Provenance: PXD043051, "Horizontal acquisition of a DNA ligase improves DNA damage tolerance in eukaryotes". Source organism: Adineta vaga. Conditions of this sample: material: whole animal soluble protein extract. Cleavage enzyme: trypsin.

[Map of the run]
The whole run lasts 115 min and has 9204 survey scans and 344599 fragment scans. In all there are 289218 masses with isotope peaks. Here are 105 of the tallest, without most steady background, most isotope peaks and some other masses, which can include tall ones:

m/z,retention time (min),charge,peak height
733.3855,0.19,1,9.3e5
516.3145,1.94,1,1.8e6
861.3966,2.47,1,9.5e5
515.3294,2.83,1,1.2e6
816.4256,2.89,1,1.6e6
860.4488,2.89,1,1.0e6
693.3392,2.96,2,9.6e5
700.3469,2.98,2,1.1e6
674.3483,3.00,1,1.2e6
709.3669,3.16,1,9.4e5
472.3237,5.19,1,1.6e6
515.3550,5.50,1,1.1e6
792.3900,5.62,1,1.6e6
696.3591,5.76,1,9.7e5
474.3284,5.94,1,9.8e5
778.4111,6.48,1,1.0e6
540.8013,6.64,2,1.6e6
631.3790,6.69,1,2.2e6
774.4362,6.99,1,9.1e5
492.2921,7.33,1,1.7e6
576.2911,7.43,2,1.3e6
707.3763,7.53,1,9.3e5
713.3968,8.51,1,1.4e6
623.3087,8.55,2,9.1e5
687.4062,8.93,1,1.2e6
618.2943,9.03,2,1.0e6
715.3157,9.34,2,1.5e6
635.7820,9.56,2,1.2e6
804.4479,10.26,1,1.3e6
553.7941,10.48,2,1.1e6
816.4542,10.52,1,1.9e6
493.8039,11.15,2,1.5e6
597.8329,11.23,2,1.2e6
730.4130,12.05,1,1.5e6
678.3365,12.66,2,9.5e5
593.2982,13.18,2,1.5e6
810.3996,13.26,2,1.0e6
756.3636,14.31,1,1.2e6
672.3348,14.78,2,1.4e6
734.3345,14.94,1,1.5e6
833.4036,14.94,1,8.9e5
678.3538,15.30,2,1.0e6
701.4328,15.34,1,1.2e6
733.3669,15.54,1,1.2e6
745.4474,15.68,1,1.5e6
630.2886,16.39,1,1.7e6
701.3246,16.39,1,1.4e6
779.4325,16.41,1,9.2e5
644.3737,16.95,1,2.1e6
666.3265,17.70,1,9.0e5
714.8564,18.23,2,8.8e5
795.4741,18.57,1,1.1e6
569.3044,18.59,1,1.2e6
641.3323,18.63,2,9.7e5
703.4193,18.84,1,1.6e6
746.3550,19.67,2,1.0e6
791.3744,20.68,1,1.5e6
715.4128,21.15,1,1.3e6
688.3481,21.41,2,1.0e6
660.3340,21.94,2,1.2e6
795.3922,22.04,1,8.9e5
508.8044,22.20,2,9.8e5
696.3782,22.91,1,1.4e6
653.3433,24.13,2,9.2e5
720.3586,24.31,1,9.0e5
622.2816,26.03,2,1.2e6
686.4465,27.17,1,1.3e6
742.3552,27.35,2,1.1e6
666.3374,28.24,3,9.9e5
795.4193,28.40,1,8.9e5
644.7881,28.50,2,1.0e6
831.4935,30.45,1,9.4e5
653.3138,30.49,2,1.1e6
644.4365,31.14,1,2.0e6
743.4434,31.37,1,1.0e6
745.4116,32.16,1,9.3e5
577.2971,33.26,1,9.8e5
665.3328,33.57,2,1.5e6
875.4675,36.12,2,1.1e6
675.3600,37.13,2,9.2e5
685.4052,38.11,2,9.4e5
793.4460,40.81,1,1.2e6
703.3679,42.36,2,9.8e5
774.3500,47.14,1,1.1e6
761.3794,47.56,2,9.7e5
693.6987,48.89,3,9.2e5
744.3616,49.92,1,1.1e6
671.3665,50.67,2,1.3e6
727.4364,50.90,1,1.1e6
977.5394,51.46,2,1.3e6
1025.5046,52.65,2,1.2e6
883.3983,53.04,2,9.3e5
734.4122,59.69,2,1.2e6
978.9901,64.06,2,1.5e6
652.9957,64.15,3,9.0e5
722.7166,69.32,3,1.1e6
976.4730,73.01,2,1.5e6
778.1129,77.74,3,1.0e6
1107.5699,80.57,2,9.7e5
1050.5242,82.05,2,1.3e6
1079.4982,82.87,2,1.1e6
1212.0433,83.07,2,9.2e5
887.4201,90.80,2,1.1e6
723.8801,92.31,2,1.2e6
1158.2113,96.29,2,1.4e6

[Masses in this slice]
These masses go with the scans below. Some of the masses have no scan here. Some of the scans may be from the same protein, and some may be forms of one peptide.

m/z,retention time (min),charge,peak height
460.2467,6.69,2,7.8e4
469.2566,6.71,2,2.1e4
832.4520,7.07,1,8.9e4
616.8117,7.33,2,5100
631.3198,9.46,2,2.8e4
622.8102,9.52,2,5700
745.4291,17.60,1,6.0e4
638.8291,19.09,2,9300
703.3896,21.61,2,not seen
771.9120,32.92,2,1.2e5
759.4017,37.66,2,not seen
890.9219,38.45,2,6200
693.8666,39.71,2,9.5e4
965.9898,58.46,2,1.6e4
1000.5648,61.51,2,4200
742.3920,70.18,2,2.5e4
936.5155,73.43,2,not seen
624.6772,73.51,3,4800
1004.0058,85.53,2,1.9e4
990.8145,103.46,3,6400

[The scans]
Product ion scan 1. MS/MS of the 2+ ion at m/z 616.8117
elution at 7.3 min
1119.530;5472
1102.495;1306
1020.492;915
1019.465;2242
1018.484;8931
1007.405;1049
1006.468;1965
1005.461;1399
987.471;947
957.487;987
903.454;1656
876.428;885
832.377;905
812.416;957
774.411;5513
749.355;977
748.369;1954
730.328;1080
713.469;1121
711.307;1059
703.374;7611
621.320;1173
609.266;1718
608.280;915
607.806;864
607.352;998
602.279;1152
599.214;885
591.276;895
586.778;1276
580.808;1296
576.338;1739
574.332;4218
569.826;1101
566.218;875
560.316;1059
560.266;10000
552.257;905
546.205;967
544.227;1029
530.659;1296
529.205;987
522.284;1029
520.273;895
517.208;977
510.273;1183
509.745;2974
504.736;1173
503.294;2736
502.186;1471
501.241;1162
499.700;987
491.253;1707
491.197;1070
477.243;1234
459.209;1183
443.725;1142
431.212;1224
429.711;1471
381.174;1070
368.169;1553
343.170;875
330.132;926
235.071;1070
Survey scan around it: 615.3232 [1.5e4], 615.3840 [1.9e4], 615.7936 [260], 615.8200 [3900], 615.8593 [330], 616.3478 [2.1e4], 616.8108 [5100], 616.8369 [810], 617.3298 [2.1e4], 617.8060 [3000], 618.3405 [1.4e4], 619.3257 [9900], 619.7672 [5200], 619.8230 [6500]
ID: ITDEAEAEKAR
Reliability: very high
Source protein: Major vault protein (EDS130_LOCUS38764, A0A815NKE6, Adineta ricciae)
Ion assignments: 330.132 (int. EAE); 431.212 (a4); 459.209 (b4); 503.294 (y4); 509.745 (y9(2+)); 560.266 (y10(2+)); 574.332 (y5); 607.806 (p-H2O(2+)); 703.374 (y6); 730.328 (b7); 774.411 (y7); 903.454 (y8); 987.471 (b9); 1018.484 (y9); 1102.495 (y10-NH3); 1119.530 (y10)

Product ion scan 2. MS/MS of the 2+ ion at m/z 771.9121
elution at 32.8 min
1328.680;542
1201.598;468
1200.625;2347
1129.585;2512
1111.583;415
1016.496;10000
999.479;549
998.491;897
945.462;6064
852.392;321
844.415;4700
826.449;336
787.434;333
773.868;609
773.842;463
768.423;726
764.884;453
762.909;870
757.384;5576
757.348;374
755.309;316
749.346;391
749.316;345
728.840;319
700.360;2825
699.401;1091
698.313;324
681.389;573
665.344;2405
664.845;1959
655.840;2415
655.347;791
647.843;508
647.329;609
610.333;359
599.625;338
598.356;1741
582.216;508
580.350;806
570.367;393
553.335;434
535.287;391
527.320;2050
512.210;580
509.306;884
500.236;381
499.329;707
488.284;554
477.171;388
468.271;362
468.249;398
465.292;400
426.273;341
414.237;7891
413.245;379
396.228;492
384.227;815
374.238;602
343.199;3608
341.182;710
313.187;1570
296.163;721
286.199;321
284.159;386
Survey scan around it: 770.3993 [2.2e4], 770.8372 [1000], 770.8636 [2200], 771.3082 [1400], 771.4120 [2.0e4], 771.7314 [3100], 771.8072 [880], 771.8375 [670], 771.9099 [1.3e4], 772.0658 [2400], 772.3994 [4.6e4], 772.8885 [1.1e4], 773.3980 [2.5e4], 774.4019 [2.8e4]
ID: TIQAIATSGPDNQVK
Reliability: very high
Source protein: Major vault protein (EDS130_LOCUS38764, A0A815NKE6, Adineta ricciae)
Ion assignments: 313.187 (int. IQA); 343.199 (b3); 374.238 (y3); 384.227 (int. QAIA); 396.228 (b4-H2O); 414.237 (b4); 426.273 (int. IQAI); 488.284 (y4); 500.236 (y10-NH3(2+)); 509.306 (b5-H2O); 527.320 (b5); 580.350 (b6-H2O); 598.356 (b6); 655.840 (y13-H2O(2+)); 664.845 (y13(2+)); 665.344 (y13(2+) 13C); 681.389 (b7-H2O); 699.401 (b7); 700.360 (y6); 757.384 (y7); 762.909 (p-H2O(2+)); 768.423 (b8-H2O); 844.415 (y8); 945.462 (y9); 998.491 (y10-H2O); 999.479 (y10-NH3); 1016.496 (y10); 1111.583 (y11-H2O); 1129.585 (y11); 1200.625 (y12); 1328.680 (y13)

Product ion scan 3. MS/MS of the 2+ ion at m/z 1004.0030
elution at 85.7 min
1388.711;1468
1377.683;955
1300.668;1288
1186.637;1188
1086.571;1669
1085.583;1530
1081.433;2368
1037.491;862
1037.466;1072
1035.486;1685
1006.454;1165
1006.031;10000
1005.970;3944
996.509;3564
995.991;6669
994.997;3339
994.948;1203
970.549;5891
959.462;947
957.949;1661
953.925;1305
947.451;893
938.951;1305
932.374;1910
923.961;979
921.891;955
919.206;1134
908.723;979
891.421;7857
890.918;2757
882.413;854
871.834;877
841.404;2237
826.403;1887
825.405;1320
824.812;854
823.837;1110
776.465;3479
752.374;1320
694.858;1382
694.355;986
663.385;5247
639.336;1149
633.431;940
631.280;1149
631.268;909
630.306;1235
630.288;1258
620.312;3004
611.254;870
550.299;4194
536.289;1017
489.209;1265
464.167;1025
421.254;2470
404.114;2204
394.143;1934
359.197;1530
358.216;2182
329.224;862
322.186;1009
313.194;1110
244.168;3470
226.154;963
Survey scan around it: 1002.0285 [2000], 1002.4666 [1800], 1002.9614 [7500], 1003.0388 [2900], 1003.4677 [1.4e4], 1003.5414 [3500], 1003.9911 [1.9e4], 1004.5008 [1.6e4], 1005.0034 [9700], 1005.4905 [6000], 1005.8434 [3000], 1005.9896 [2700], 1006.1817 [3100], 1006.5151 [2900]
ID: QSSHPNSSYSRILEVFR
Reliability: moderate
Source protein: Phosphatidylinositol-glycan biosynthesis class W protein (EDS130_LOCUS11702, A0A814C7D5, Adineta ricciae), if the peptide is right
Ion assignments: 322.186 (y2); 421.254 (y3); 550.299 (y4); 663.385 (y5); 776.465 (y6); 994.997 (p-H2O(2+))

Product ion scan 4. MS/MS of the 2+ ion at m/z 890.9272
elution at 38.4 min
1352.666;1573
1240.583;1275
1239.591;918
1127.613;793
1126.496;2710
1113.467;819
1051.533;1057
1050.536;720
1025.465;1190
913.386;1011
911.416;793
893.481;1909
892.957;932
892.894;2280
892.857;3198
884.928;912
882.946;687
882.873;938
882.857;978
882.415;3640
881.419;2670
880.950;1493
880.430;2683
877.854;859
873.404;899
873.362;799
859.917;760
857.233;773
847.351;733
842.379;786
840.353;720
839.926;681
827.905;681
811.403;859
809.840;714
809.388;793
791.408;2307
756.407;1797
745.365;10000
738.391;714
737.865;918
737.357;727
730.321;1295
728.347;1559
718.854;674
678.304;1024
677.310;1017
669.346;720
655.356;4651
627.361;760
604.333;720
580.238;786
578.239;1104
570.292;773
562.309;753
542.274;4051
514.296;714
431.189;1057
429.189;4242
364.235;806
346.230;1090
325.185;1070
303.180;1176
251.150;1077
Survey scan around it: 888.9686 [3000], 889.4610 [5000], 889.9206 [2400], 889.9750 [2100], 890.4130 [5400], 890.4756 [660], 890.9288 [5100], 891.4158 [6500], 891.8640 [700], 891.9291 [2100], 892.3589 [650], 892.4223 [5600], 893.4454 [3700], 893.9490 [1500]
ID: YQHLITNSFVEC(+57.02)NR
Reliability: very high
Source protein: RBR-type E3 ubiquitin transferase (XAT740_LOCUS21495, A0A814TIG5, Adineta ricciae)
Ion assignments: 251.150 (int. HL); 364.235 (int. HLI); 429.189 (b3); 542.274 (b4); 578.239 (y4); 627.361 (a5); 655.356 (b5); 677.310 (y5); 738.391 (b6-H2O); 745.365 (y12(2+)); 756.407 (b6); 809.388 (y13(2+)); 882.415 (p-NH3(2+)); 911.416 (y7); 1025.465 (y8); 1126.496 (y9); 1239.591 (y10); 1352.666 (y11)

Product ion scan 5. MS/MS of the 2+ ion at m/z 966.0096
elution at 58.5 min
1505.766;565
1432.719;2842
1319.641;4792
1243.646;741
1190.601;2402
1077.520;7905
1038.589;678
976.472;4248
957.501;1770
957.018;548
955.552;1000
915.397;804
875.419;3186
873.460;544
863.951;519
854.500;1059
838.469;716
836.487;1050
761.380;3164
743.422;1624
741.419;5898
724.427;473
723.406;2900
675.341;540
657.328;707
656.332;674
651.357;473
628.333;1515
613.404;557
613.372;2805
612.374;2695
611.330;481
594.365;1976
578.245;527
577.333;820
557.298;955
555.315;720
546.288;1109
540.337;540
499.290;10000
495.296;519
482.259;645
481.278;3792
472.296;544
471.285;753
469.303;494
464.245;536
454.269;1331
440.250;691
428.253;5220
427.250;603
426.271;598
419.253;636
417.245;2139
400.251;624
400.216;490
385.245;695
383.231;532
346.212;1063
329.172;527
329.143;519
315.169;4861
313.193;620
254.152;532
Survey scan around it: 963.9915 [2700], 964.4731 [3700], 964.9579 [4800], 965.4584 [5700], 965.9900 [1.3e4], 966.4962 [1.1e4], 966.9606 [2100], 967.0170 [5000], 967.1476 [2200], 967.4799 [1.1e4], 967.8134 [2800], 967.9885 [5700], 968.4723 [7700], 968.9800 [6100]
ID: SVQLAIEITTNSQEAQAK
Reliability: very high
Source protein: Major vault protein (EDS130_LOCUS38764, A0A815NKE6, Adineta ricciae)
Ion assignments: 315.169 (b3); 346.212 (y3); 400.216 (y4-NH3); 417.245 (y4); 426.271 (int. QLAI); 428.253 (b4); 481.278 (b5-H2O); 482.259 (b5-NH3); 499.290 (b5); 546.288 (y5); 594.365 (b6-H2O); 612.374 (b6); 656.332 (y6-H2O); 657.328 (y6-NH3); 723.406 (b7-H2O); 741.419 (b7); 761.380 (y7); 836.487 (b8-H2O); 854.500 (b8); 863.951 (y16-H2O(2+)); 875.419 (y8); 955.552 (b9); 957.018 (p-H2O(2+)); 957.501 (p-NH3(2+)); 976.472 (y9); 1038.589 (b10-H2O); 1077.520 (y10); 1190.601 (y11); 1319.641 (y12); 1432.719 (y13)

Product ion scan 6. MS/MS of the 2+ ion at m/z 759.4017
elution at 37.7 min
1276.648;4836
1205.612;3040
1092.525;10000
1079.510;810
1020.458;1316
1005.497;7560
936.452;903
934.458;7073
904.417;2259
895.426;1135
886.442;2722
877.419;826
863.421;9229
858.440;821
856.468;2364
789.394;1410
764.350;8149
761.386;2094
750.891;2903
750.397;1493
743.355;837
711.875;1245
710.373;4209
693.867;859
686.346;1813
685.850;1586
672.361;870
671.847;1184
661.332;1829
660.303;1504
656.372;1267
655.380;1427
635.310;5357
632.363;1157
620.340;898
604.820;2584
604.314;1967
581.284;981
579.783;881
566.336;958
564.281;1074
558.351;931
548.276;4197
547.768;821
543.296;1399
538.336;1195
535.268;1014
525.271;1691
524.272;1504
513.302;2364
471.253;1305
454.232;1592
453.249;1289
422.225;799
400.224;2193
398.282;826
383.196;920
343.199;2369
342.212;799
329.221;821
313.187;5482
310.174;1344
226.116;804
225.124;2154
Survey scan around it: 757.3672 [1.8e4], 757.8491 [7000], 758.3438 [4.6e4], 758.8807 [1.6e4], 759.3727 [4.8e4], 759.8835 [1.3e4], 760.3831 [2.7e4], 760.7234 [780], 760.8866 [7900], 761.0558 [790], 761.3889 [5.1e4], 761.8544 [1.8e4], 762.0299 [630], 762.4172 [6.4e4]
ID: LQALSAAVESTGQSR
Reliability: very high
Source protein: Major vault protein (EDS130_LOCUS38764, A0A815NKE6, Adineta ricciae)
Ion assignments: 225.124 (b2-NH3); 313.187 (b3); 343.199 (int. ALSA); 513.302 (b5); 548.276 (y5); 635.310 (y6); 655.380 (b7); 750.397 (p-H2O(2+)); 750.891 (p-NH3(2+)); 764.350 (y7); 863.421 (y8); 934.458 (y9); 1005.497 (y10); 1092.525 (y11); 1205.612 (y12); 1276.648 (y13)

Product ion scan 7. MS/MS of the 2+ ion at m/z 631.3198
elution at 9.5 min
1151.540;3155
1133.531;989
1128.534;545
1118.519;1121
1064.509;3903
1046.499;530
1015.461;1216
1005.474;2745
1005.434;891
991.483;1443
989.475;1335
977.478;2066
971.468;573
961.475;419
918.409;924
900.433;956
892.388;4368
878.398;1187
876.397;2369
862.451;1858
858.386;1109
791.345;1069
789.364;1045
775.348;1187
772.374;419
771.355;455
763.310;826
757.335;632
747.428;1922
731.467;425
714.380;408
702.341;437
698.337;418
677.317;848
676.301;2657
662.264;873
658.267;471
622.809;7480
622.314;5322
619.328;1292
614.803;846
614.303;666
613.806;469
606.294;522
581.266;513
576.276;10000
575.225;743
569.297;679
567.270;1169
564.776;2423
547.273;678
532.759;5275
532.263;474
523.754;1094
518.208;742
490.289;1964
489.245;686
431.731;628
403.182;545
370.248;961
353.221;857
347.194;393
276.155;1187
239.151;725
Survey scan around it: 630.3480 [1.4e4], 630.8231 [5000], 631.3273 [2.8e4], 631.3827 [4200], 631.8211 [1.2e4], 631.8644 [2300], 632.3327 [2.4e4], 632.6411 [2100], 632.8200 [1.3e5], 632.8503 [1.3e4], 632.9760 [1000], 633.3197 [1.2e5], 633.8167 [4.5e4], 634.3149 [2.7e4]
ID: QKITDEAEAEK
Reliability: very high
Source protein: Major vault protein (EDS130_LOCUS38764, A0A815NKE6, Adineta ricciae)
Ion assignments: 239.151 (b2-H2O); 276.155 (y2); 347.194 (y3); 353.221 (b3-NH3); 370.248 (b3); 547.273 (y5); 569.297 (b5-NH3); 622.314 (p-H2O(2+)); 622.809 (p-NH3(2+)); 698.337 (b6-NH3); 791.345 (y7); 892.388 (y8); 1005.474 (y9)

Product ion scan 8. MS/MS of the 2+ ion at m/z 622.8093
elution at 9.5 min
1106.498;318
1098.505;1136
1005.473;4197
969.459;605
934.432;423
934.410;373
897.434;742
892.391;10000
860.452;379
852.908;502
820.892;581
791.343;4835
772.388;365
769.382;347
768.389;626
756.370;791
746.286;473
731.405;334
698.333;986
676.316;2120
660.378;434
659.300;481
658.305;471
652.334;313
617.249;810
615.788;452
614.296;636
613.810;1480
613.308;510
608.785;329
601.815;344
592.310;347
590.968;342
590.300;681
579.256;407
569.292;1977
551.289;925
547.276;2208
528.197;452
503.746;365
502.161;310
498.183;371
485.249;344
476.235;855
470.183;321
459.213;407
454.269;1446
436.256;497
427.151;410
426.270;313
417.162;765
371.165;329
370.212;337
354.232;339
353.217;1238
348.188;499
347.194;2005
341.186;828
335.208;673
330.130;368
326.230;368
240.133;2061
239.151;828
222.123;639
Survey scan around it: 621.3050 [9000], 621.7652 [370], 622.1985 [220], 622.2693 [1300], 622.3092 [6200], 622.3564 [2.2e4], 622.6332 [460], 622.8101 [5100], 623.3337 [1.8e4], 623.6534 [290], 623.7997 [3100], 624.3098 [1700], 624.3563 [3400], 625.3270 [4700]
Compared with scan 7, the neutral mass is about 17.02 Da lighter. Shared peaks include scan 7's y3, y5, y7, y8 and y9. Moved by the same mass: scan 7's b3 to 353.217.
ID: (-17.03)-QKITDEAEAEK
Reliability: very high
Source protein: Major vault protein (EDS130_LOCUS38764, A0A815NKE6, Adineta ricciae)
Ion assignments: 222.123 (b2-H2O); 240.133 (b2); 330.130 (int. EAE); 335.208 (b3-H2O); 347.194 (y3); 353.217 (b3); 417.162 (int. TDEA); 426.270 (a4); 436.256 (b4-H2O); 454.269 (b4); 459.213 (y4-NH3); 476.235 (y4); 547.276 (y5); 551.289 (b5-H2O); 569.292 (b5); 613.810 (p-H2O(2+)); 614.296 (p-NH3(2+)); 658.305 (y6-H2O); 659.300 (y6-NH3); 676.316 (y6); 698.333 (b6); 769.382 (b7); 791.343 (y7); 892.391 (y8); 969.459 (b9); 1005.473 (y9); 1098.505 (b10)

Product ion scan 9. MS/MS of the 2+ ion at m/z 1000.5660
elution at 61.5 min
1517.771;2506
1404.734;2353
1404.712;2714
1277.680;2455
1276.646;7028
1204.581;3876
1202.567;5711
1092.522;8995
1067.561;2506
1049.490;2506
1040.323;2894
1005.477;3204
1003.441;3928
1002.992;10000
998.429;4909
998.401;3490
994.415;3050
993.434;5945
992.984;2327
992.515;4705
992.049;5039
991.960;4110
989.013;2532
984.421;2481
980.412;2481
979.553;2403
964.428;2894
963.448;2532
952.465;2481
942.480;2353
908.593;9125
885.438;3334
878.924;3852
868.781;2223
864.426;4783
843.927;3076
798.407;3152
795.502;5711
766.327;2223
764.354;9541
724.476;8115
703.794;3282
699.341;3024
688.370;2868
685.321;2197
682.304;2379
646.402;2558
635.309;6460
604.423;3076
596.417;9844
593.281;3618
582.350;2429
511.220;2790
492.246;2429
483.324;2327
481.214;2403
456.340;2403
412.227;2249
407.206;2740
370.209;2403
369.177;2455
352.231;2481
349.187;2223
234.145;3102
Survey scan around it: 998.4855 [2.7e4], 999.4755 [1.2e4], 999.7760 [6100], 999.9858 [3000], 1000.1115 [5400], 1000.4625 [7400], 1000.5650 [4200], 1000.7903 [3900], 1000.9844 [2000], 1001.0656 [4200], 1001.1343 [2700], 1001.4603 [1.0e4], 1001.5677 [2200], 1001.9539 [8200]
Relative to scan 6, this peptide measures about 482.33 Da heavier. Shared peaks include that scan's y6, y7, y10, y11 and y13. Moved by the same mass: that scan's b3 to 795.502 (b7 here).
ID: KLLQLQALSAAVESTGQSR
Reliability: high
Source protein: Major vault protein (EDS130_LOCUS38764, A0A815NKE6, Adineta ricciae)
Ion assignments: 370.209 (int. QLQ); 483.324 (b4); 596.417 (b5); 635.309 (y6); 724.476 (b6); 764.354 (y7); 795.502 (b7); 908.593 (b8); 992.049 (p-NH3(2+)); 1005.477 (y10); 1092.522 (y11); 1276.646 (y13); 1404.712 (y14); 1517.771 (y15)

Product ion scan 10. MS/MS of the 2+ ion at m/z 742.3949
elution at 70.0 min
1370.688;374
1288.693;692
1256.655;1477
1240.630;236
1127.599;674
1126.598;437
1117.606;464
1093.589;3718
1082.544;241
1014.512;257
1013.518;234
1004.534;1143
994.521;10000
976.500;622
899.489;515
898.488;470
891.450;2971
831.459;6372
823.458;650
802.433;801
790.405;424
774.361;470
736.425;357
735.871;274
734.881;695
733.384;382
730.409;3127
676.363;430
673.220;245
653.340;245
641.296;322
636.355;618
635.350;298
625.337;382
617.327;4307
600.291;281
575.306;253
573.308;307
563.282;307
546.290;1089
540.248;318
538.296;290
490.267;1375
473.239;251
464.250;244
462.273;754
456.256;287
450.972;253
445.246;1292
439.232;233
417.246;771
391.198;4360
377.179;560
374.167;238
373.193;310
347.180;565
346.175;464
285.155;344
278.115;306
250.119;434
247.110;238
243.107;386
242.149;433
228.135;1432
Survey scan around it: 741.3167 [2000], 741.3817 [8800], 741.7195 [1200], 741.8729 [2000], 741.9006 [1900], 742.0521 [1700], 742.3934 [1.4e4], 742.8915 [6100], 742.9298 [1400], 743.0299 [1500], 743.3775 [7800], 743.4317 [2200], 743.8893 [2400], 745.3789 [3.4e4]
ID: VNYIYTIAELER
Reliability: very high
Source protein: CRAL-TRIO domain-containing protein (XAT740_LOCUS18732, A0A814PNN7, Adineta ricciae)
Ion assignments: 250.119 (int. NY-CO); 278.115 (int. NY); 377.179 (b3); 391.198 (int. NYI); 417.246 (y3); 462.273 (a4); 473.239 (b4-NH3); 490.267 (b4); 546.290 (y4); 617.327 (y5); 730.409 (y6); 733.384 (p-H2O(2+)); 831.459 (y7); 994.521 (y8)

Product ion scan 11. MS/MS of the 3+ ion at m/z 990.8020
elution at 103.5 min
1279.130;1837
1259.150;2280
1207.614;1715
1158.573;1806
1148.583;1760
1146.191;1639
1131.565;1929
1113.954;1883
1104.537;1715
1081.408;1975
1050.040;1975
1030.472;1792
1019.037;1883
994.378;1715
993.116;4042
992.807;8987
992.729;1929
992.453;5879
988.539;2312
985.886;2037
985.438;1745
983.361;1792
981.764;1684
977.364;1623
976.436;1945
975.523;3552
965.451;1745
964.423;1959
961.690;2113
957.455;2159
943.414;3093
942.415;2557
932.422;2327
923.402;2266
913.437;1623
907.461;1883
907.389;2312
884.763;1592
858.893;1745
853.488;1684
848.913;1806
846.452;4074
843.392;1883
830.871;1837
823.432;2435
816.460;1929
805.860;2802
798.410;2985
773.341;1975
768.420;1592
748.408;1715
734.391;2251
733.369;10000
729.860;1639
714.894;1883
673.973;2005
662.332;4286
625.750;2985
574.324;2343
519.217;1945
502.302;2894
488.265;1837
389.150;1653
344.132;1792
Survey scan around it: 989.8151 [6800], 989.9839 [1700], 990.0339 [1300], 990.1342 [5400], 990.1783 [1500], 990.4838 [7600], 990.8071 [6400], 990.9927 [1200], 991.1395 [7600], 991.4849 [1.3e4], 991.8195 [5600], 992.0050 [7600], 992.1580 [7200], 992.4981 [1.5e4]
ID: MESMQQQMSWIEVQFLQIAC(+57.02)DVLR
Reliability: high
Source protein: RBR-type E3 ubiquitin transferase (XAT740_LOCUS21495, A0A814TIG5, Adineta ricciae)
Ion assignments: 502.302 (y4); 662.332 (y5); 733.369 (y6); 846.452 (y7); 977.364 (b8-NH3); 994.378 (b8); 1081.408 (b9)

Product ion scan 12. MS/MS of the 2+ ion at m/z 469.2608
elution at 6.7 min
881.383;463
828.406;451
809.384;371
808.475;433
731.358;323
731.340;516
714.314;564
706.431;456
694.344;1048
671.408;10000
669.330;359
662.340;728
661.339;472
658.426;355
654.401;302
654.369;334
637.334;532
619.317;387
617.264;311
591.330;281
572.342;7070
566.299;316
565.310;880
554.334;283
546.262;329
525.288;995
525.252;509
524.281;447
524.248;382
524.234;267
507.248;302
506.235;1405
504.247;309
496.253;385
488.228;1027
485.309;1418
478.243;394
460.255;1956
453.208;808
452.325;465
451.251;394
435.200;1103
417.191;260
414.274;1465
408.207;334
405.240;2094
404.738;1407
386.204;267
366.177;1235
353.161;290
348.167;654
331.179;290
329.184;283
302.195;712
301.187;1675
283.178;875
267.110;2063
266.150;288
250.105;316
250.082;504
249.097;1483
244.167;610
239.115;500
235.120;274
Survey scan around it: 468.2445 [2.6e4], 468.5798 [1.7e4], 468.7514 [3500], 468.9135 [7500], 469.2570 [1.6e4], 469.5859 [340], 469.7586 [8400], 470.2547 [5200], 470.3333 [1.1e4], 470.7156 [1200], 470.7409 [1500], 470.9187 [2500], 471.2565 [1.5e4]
ID: Q(+0.98)HVSAIGPK
Reliability: very high
Source protein: Major vault protein (EDS130_LOCUS38764, A0A815NKE6, Adineta ricciae)
Ion assignments: 239.115 (a2); 244.167 (y2); 249.097 (b2-H2O); 250.082 (b2-NH3); 267.110 (b2); 283.178 (y3-H2O); 301.187 (y3); 329.184 (int. SAIG); 348.167 (b3-H2O); 366.177 (b3); 404.738 (y8(2+)); 414.274 (y4); 435.200 (b4-H2O); 453.208 (b4); 460.255 (p-H2O(2+)); 485.309 (y5); 496.253 (a5); 506.235 (b5-H2O); 524.248 (b5); 554.334 (y6-H2O); 572.342 (y6); 619.317 (b6-H2O); 637.334 (b6); 671.408 (y7); 694.344 (b7); 808.475 (y8)

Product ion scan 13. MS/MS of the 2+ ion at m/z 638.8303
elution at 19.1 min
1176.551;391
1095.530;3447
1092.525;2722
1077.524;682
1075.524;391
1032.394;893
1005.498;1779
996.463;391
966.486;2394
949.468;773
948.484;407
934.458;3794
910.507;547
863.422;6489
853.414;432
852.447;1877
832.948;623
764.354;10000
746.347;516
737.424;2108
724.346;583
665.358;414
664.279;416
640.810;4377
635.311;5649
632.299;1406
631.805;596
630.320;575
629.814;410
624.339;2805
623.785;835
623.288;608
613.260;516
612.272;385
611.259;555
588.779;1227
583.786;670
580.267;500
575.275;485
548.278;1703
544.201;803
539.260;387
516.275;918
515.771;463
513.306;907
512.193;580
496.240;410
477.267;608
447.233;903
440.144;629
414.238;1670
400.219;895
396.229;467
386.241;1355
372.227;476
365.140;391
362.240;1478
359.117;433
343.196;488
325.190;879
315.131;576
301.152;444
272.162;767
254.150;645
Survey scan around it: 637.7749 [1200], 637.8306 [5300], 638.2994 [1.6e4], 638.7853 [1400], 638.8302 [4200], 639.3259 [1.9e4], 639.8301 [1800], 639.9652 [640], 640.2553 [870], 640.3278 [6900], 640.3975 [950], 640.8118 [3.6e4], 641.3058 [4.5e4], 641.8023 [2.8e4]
Compared with scan 6, the neutral mass is about 241.14 Da lighter. The peaks in common include scan 6's y5, y6, y7, y8, y9, y10 and y11. Moved by the same mass: scan 6's b5 to 272.162 (b3 here), b7 to 414.238 (b5 here).
ID: ALSAAVESTGQSR
Reliability: very high
Source protein: Major vault protein (EDS130_LOCUS38764, A0A815NKE6, Adineta ricciae)
Ion assignments: 254.150 (b3-H2O); 272.162 (b3); 325.190 (b4-H2O); 343.196 (b4); 386.241 (a5); 396.229 (b5-H2O); 414.238 (b5); 447.233 (y4); 513.306 (b6); 548.278 (y5); 624.339 (b7-H2O); 629.814 (p-H2O(2+)); 630.320 (p-NH3(2+)); 635.311 (y6); 746.347 (y7-H2O); 764.354 (y7); 863.422 (y8); 934.458 (y9); 1005.498 (y10); 1092.525 (y11)

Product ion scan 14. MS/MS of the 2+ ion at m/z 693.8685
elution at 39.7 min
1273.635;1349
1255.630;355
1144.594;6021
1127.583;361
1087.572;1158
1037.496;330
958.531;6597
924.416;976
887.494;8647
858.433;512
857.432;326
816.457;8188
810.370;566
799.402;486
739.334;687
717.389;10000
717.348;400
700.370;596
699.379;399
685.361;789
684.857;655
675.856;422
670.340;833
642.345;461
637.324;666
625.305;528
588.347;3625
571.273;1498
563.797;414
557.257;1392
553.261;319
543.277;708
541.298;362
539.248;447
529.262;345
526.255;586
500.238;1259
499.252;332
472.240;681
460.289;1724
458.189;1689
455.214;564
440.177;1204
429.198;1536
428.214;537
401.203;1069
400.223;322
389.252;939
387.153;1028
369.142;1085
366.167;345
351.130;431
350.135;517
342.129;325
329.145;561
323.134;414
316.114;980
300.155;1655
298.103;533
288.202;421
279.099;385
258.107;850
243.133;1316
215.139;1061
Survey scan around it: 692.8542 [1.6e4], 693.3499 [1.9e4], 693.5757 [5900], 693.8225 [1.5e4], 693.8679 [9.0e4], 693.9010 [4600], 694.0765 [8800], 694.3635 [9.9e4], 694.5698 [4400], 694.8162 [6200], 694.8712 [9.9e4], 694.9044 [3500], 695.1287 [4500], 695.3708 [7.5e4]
ID: IEGEAAVEQATLR
Reliability: very high
Source protein: Major vault protein (EDS130_LOCUS38764, A0A815NKE6, Adineta ricciae)
Ion assignments: 215.139 (a2); 243.133 (b2); 258.107 (int. EQ); 288.202 (y2); 298.103 (int. EGE-H2O); 300.155 (b3); 316.114 (int. EGE); 329.145 (int. EQA); 387.153 (int. EGEA); 389.252 (y3); 400.223 (y7-NH3(2+)); 401.203 (a4); 428.214 (int. AVEQ); 429.198 (b4); 460.289 (y4); 472.240 (a5); 500.238 (b5); 543.277 (a6); 553.261 (b6-H2O); 563.797 (y11-H2O(2+)); 571.273 (b6); 588.347 (y5); 637.324 (y12(2+)); 642.345 (a7); 670.340 (b7); 684.857 (p-H2O(2+)); 685.361 (p-H2O(2+) 13C); 699.379 (y6-H2O); 717.389 (y6); 816.457 (y7); 887.494 (y8); 958.531 (y9); 1087.572 (y10); 1144.594 (y11); 1255.630 (y12-H2O); 1273.635 (y12)

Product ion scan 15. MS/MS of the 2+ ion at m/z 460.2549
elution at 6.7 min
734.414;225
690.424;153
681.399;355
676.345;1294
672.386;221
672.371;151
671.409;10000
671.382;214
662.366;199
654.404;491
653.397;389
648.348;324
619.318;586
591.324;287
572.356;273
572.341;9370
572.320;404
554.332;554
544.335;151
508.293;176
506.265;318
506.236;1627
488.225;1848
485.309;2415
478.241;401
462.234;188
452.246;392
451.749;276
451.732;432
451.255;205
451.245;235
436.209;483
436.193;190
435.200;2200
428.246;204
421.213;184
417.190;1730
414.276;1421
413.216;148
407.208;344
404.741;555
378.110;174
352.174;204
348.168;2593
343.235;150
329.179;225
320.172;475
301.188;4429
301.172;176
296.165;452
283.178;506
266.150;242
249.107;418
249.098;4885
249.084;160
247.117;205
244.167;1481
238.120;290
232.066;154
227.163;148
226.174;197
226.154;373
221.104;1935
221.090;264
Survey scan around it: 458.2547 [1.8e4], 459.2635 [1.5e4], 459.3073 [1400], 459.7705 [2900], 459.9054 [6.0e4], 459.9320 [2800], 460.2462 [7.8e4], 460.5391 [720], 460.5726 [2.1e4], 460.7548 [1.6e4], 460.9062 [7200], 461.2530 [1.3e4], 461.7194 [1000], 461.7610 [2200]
Relative to scan 12, this peptide measures about 18.01 Da lighter. The peaks in common include that scan's y2, y3, y4, y5, y6, y7 and y8(2+). Moved by the same mass: that scan's b2 to 249.098, b3 to 348.168, b4 to 435.200, b5 to 506.236, b6 to 619.318.
ID: (-17.03)-QHVSAIGPK
Reliability: very high
Source protein: Major vault protein (EDS130_LOCUS38764, A0A815NKE6, Adineta ricciae)
Ion assignments: 221.104 (a2); 226.154 (y2-H2O); 244.167 (y2); 249.098 (b2); 283.178 (y3-H2O); 301.188 (y3); 320.172 (a3); 348.168 (b3); 404.741 (y8(2+)); 407.208 (a4); 414.276 (y4); 417.190 (b4-H2O); 435.200 (b4); 451.245 (p-H2O(2+)); 478.241 (a5); 485.309 (y5); 488.225 (b5-H2O); 506.236 (b5); 554.332 (y6-H2O); 572.341 (y6); 591.324 (a6); 619.318 (b6); 648.348 (a7); 653.397 (y7-H2O); 671.409 (y7); 676.345 (b7)

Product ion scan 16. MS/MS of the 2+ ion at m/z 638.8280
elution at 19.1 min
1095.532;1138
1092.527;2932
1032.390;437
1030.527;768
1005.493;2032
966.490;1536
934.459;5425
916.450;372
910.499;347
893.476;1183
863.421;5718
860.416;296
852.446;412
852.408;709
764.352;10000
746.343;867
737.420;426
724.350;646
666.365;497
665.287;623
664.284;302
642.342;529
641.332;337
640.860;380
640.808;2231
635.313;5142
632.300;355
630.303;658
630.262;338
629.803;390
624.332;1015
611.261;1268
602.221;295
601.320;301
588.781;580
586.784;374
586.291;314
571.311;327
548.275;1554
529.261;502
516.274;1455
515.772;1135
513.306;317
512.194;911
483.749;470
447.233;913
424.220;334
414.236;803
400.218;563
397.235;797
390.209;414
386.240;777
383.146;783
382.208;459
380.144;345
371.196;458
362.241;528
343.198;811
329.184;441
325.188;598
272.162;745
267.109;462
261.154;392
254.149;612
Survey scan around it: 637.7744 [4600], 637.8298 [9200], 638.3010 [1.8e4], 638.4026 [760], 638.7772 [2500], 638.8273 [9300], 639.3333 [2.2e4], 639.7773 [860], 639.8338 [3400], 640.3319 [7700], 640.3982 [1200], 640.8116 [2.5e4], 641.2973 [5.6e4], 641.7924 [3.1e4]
The same precursor as scan 13 and at about the same time. The peaks in common include scan 13's y4, y5, y6, y7, y8, y9, y10 and y11.
ID: ALSAAVESTGQSR
Reliability: very high
Source protein: Major vault protein (EDS130_LOCUS38764, A0A815NKE6, Adineta ricciae)
Ion assignments: 254.149 (b3-H2O); 272.162 (b3); 325.188 (b4-H2O); 329.184 (int. SAAV); 343.198 (b4); 386.240 (a5); 390.209 (y3); 414.236 (b5); 447.233 (y4); 513.306 (b6); 548.275 (y5); 624.332 (b7-H2O); 630.303 (p-NH3(2+)); 635.313 (y6); 642.342 (b7); 746.343 (y7-H2O); 764.352 (y7); 863.421 (y8); 916.450 (y9-H2O); 934.459 (y9); 1005.493 (y10); 1092.527 (y11)

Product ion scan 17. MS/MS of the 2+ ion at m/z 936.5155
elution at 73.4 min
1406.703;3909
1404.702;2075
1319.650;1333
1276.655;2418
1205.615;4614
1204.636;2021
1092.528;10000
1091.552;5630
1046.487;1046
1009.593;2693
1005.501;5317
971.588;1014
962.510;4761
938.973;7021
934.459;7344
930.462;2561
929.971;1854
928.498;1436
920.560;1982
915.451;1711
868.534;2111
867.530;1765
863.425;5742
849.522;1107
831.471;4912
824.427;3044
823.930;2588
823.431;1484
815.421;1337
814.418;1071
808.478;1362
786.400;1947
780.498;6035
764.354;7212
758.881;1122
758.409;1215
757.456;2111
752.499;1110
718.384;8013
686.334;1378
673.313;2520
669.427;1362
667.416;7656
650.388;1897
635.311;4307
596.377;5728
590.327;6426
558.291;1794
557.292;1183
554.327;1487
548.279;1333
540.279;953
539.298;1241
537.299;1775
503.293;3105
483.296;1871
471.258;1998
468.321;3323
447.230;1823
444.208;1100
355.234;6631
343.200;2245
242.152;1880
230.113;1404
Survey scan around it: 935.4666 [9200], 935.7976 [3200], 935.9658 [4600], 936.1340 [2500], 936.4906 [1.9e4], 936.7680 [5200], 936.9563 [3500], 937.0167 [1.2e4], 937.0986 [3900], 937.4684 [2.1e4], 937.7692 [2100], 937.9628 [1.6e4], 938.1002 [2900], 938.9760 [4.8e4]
Relative to scan 9, the neutral mass is about 128.10 Da lighter. Recurring here: that scan's y6, y7, y11, y13 and y14. Shifted by that mass: that scan's b5 to 468.321 (b4 here), b6 to 596.377 (b5 here), b7 to 667.416 (b6 here), b8 to 780.498 (b7 here).
ID: LLQLQALSAAVESTGQSR
Reliability: very high
Source protein: Major vault protein (EDS130_LOCUS38764, A0A815NKE6, Adineta ricciae)
Ion assignments: 230.113 (int. SAA); 242.152 (int. LQ); 343.200 (int. ALSA); 355.234 (b3); 447.230 (y4); 468.321 (b4); 483.296 (int. LQLQ); 548.279 (y5); 596.377 (b5); 635.311 (y6); 650.388 (b6-NH3); 667.416 (b6); 752.499 (a7); 764.354 (y7); 780.498 (b7); 814.418 (y16-H2O(2+)); 823.431 (y16(2+)); 823.930 (y16(2+) 13C); 824.427 (y16(2+) 13C2); 849.522 (b8-H2O); 863.425 (y8); 867.530 (b8); 920.560 (b9-H2O); 934.459 (y9); 1005.501 (y10); 1092.528 (y11); 1205.615 (y12); 1276.655 (y13); 1404.702 (y14)

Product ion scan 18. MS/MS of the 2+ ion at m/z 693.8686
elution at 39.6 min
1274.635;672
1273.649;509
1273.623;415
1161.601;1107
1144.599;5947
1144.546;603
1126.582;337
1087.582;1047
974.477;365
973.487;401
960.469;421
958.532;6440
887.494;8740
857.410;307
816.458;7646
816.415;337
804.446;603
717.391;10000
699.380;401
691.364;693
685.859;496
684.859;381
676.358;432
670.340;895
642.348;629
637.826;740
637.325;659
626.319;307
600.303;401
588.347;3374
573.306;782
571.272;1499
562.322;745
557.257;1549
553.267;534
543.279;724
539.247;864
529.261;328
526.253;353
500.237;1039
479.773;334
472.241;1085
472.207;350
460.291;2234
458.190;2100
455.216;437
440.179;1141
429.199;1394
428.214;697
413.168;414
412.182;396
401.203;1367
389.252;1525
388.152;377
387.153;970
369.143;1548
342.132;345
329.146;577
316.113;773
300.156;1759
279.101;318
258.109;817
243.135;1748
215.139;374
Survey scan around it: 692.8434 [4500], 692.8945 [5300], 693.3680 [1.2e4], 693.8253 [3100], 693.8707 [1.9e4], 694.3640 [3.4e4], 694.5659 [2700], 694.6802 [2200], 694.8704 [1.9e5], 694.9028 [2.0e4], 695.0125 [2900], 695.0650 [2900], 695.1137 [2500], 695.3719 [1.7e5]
The same precursor as scan 14 and at about the same time. The peaks in common include scan 14's y6, y7, y8, y9, y10, y11, y12 and y12(2+).
ID: IEGEAAVEQATLR
Reliability: very high
Source protein: Major vault protein (EDS130_LOCUS38764, A0A815NKE6, Adineta ricciae)
Ion assignments: 215.139 (a2); 243.135 (b2); 258.109 (int. EQ); 300.156 (b3); 316.113 (int. EGE); 329.146 (int. EQA); 387.153 (int. EGEA); 389.252 (y3); 401.203 (a4); 428.214 (int. AVEQ); 429.199 (b4); 460.291 (y4); 472.241 (a5); 479.773 (y9(2+)); 500.237 (b5); 543.279 (a6); 553.267 (b6-H2O); 571.272 (b6); 588.347 (y5); 637.325 (y12(2+)); 637.826 (y12(2+) 13C); 642.348 (a7); 670.340 (b7); 684.859 (p-H2O(2+)); 699.380 (y6-H2O); 717.391 (y6); 816.458 (y7); 887.494 (y8); 958.532 (y9); 1087.582 (y10); 1126.582 (y11-H2O); 1144.599 (y11); 1273.649 (y12)

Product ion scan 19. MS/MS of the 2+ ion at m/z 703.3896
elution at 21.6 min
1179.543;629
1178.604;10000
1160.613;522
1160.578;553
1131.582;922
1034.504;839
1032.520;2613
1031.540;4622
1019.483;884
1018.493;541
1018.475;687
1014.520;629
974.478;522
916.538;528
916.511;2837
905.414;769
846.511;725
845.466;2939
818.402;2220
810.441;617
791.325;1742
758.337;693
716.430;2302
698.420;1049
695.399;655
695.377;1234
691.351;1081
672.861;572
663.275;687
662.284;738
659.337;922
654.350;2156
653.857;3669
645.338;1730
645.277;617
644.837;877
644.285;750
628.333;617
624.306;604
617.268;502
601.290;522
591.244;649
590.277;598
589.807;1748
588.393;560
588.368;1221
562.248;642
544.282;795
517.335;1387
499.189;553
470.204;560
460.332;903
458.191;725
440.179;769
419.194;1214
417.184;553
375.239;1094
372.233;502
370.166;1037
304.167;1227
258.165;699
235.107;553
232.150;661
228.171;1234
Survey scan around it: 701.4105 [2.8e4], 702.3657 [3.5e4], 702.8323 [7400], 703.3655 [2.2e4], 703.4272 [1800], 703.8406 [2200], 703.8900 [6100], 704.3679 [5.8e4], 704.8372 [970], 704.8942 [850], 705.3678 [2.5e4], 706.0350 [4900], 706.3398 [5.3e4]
ID: unassigned

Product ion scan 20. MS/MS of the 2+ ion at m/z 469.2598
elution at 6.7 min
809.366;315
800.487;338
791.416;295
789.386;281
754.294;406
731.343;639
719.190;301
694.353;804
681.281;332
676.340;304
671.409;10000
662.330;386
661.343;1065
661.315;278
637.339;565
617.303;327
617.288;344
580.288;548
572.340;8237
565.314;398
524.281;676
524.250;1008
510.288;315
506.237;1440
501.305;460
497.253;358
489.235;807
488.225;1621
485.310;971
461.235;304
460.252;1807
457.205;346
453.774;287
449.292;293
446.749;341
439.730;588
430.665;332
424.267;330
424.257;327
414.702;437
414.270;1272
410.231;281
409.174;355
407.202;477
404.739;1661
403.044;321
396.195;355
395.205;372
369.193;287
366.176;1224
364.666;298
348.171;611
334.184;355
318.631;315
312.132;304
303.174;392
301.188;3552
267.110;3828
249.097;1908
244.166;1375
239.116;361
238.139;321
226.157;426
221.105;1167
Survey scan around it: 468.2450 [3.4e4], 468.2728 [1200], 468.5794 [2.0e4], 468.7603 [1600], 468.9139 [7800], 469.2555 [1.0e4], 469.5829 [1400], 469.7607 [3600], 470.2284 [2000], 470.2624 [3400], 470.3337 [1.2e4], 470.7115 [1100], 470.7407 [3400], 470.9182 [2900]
The same precursor as scan 12 and at about the same time. The peaks in common include scan 12's b7, y2, y3, y4, y5, y6, y7 and y8(2+).
ID: Q(+0.98)HVSAIGPK
Reliability: very high
Source protein: Major vault protein (EDS130_LOCUS38764, A0A815NKE6, Adineta ricciae)
Ion assignments: 226.157 (y2-H2O); 239.116 (a2); 244.166 (y2); 249.097 (b2-H2O); 267.110 (b2); 301.188 (y3); 348.171 (b3-H2O); 366.176 (b3); 395.205 (int. HVSA); 404.739 (y8(2+)); 414.270 (y4); 460.252 (p-H2O(2+)); 485.310 (y5); 506.237 (b5-H2O); 524.250 (b5); 572.340 (y6); 637.339 (b6); 671.409 (y7); 676.340 (b7-H2O); 694.353 (b7); 791.416 (b8)

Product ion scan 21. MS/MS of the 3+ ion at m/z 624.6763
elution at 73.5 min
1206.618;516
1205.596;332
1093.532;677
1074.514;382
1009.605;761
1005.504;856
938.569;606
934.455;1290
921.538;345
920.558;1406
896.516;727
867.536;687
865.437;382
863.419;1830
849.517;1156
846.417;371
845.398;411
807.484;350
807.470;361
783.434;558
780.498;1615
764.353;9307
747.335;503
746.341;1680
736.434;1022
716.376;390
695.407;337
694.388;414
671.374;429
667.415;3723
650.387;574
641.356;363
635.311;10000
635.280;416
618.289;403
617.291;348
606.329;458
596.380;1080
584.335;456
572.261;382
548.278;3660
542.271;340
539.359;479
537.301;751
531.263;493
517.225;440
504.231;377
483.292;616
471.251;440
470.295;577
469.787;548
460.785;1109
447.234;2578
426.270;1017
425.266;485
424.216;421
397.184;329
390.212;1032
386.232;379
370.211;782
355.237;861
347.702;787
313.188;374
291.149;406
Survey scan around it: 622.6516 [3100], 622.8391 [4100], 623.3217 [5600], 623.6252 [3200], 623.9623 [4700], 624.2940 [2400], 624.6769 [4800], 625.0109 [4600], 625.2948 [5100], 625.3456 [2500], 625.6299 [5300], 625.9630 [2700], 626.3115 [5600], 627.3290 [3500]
Same neutral mass as scan 17, in a different charge state and at about the same time. Shared peaks include scan 17's y4, y5, y6, y7, y8, y9, y10 and y12.
ID: LLQLQALSAAVESTGQSR
Reliability: very high
Source protein: Major vault protein (EDS130_LOCUS38764, A0A815NKE6, Adineta ricciae)
Ion assignments: 313.188 (int. LQA); 355.237 (b3); 370.211 (int. QLQ); 390.212 (y3); 426.270 (int. LQAL); 447.234 (y4); 483.292 (int. LQLQ); 548.278 (y5); 596.380 (b5); 617.291 (y6-H2O); 618.289 (y6-NH3); 635.311 (y6); 650.387 (b6-NH3); 667.415 (b6); 746.341 (y7-H2O); 747.335 (y7-NH3); 764.353 (y7); 780.498 (b7); 845.398 (y8-H2O); 849.517 (b8-H2O); 863.419 (y8); 867.536 (b8); 920.558 (b9-H2O); 921.538 (b9-NH3); 934.455 (y9); 938.569 (b9); 1005.504 (y10); 1009.605 (b10); 1074.514 (y11-H2O); 1205.596 (y12)

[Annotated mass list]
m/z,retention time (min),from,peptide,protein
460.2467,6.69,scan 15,(-17.03)-QHVSAIGPK,Major vault protein (A0A815NKE6)
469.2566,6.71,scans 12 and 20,Q(+0.98)HVSAIGPK,Major vault protein (A0A815NKE6)
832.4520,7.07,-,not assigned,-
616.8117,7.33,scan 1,ITDEAEAEKAR,Major vault protein (A0A815NKE6)
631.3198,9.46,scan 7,QKITDEAEAEK,Major vault protein (A0A815NKE6)
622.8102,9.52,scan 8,(-17.03)-QKITDEAEAEK,Major vault protein (A0A815NKE6)
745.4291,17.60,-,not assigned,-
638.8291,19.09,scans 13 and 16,ALSAAVESTGQSR,Major vault protein (A0A815NKE6)
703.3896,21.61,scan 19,not assigned,-
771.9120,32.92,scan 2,TIQAIATSGPDNQVK,Major vault protein (A0A815NKE6)
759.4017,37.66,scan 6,LQALSAAVESTGQSR,Major vault protein (A0A815NKE6)
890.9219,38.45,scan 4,YQHLITNSFVEC(+57.02)NR,RBR-type E3 ubiquitin transferase (A0A814TIG5)
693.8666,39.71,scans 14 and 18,IEGEAAVEQATLR,Major vault protein (A0A815NKE6)
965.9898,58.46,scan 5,SVQLAIEITTNSQEAQAK,Major vault protein (A0A815NKE6)
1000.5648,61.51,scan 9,KLLQLQALSAAVESTGQSR,Major vault protein (A0A815NKE6)
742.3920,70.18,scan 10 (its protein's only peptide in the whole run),VNYIYTIAELER,CRAL-TRIO domain-containing protein (A0A814PNN7) (rests on one peptide)
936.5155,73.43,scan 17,LLQLQALSAAVESTGQSR,Major vault protein (A0A815NKE6)
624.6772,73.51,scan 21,LLQLQALSAAVESTGQSR,Major vault protein (A0A815NKE6)
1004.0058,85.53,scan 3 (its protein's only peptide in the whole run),QSSHPNSSYSRILEVFR (uncertain),"Phosphatidylinositol-glycan biosynthesis class W protein (A0A814C7D5), if the peptide is right (rests on one peptide)"
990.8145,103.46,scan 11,MESMQQQMSWIEVQFLQIAC(+57.02)DVLR,RBR-type E3 ubiquitin transferase (A0A814TIG5)

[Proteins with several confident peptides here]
- Scans 1, 2, 5, 6, 7, 8, 9, 12, 13, 14, 15, 16, 17, 18, 20 and 21: 10 peptides of Major vault protein (EDS130_LOCUS38764, A0A815NKE6, Adineta ricciae). These scans cover residues 641-658, 675-687, 689-707, 719-731 and 781-804 of its 840 residues.
- Scans 4 and 11: 2 peptides of RBR-type E3 ubiquitin transferase (XAT740_LOCUS21495, A0A814TIG5, Adineta ricciae). These scans cover residues 273-286 and 458-481 of its 575 residues.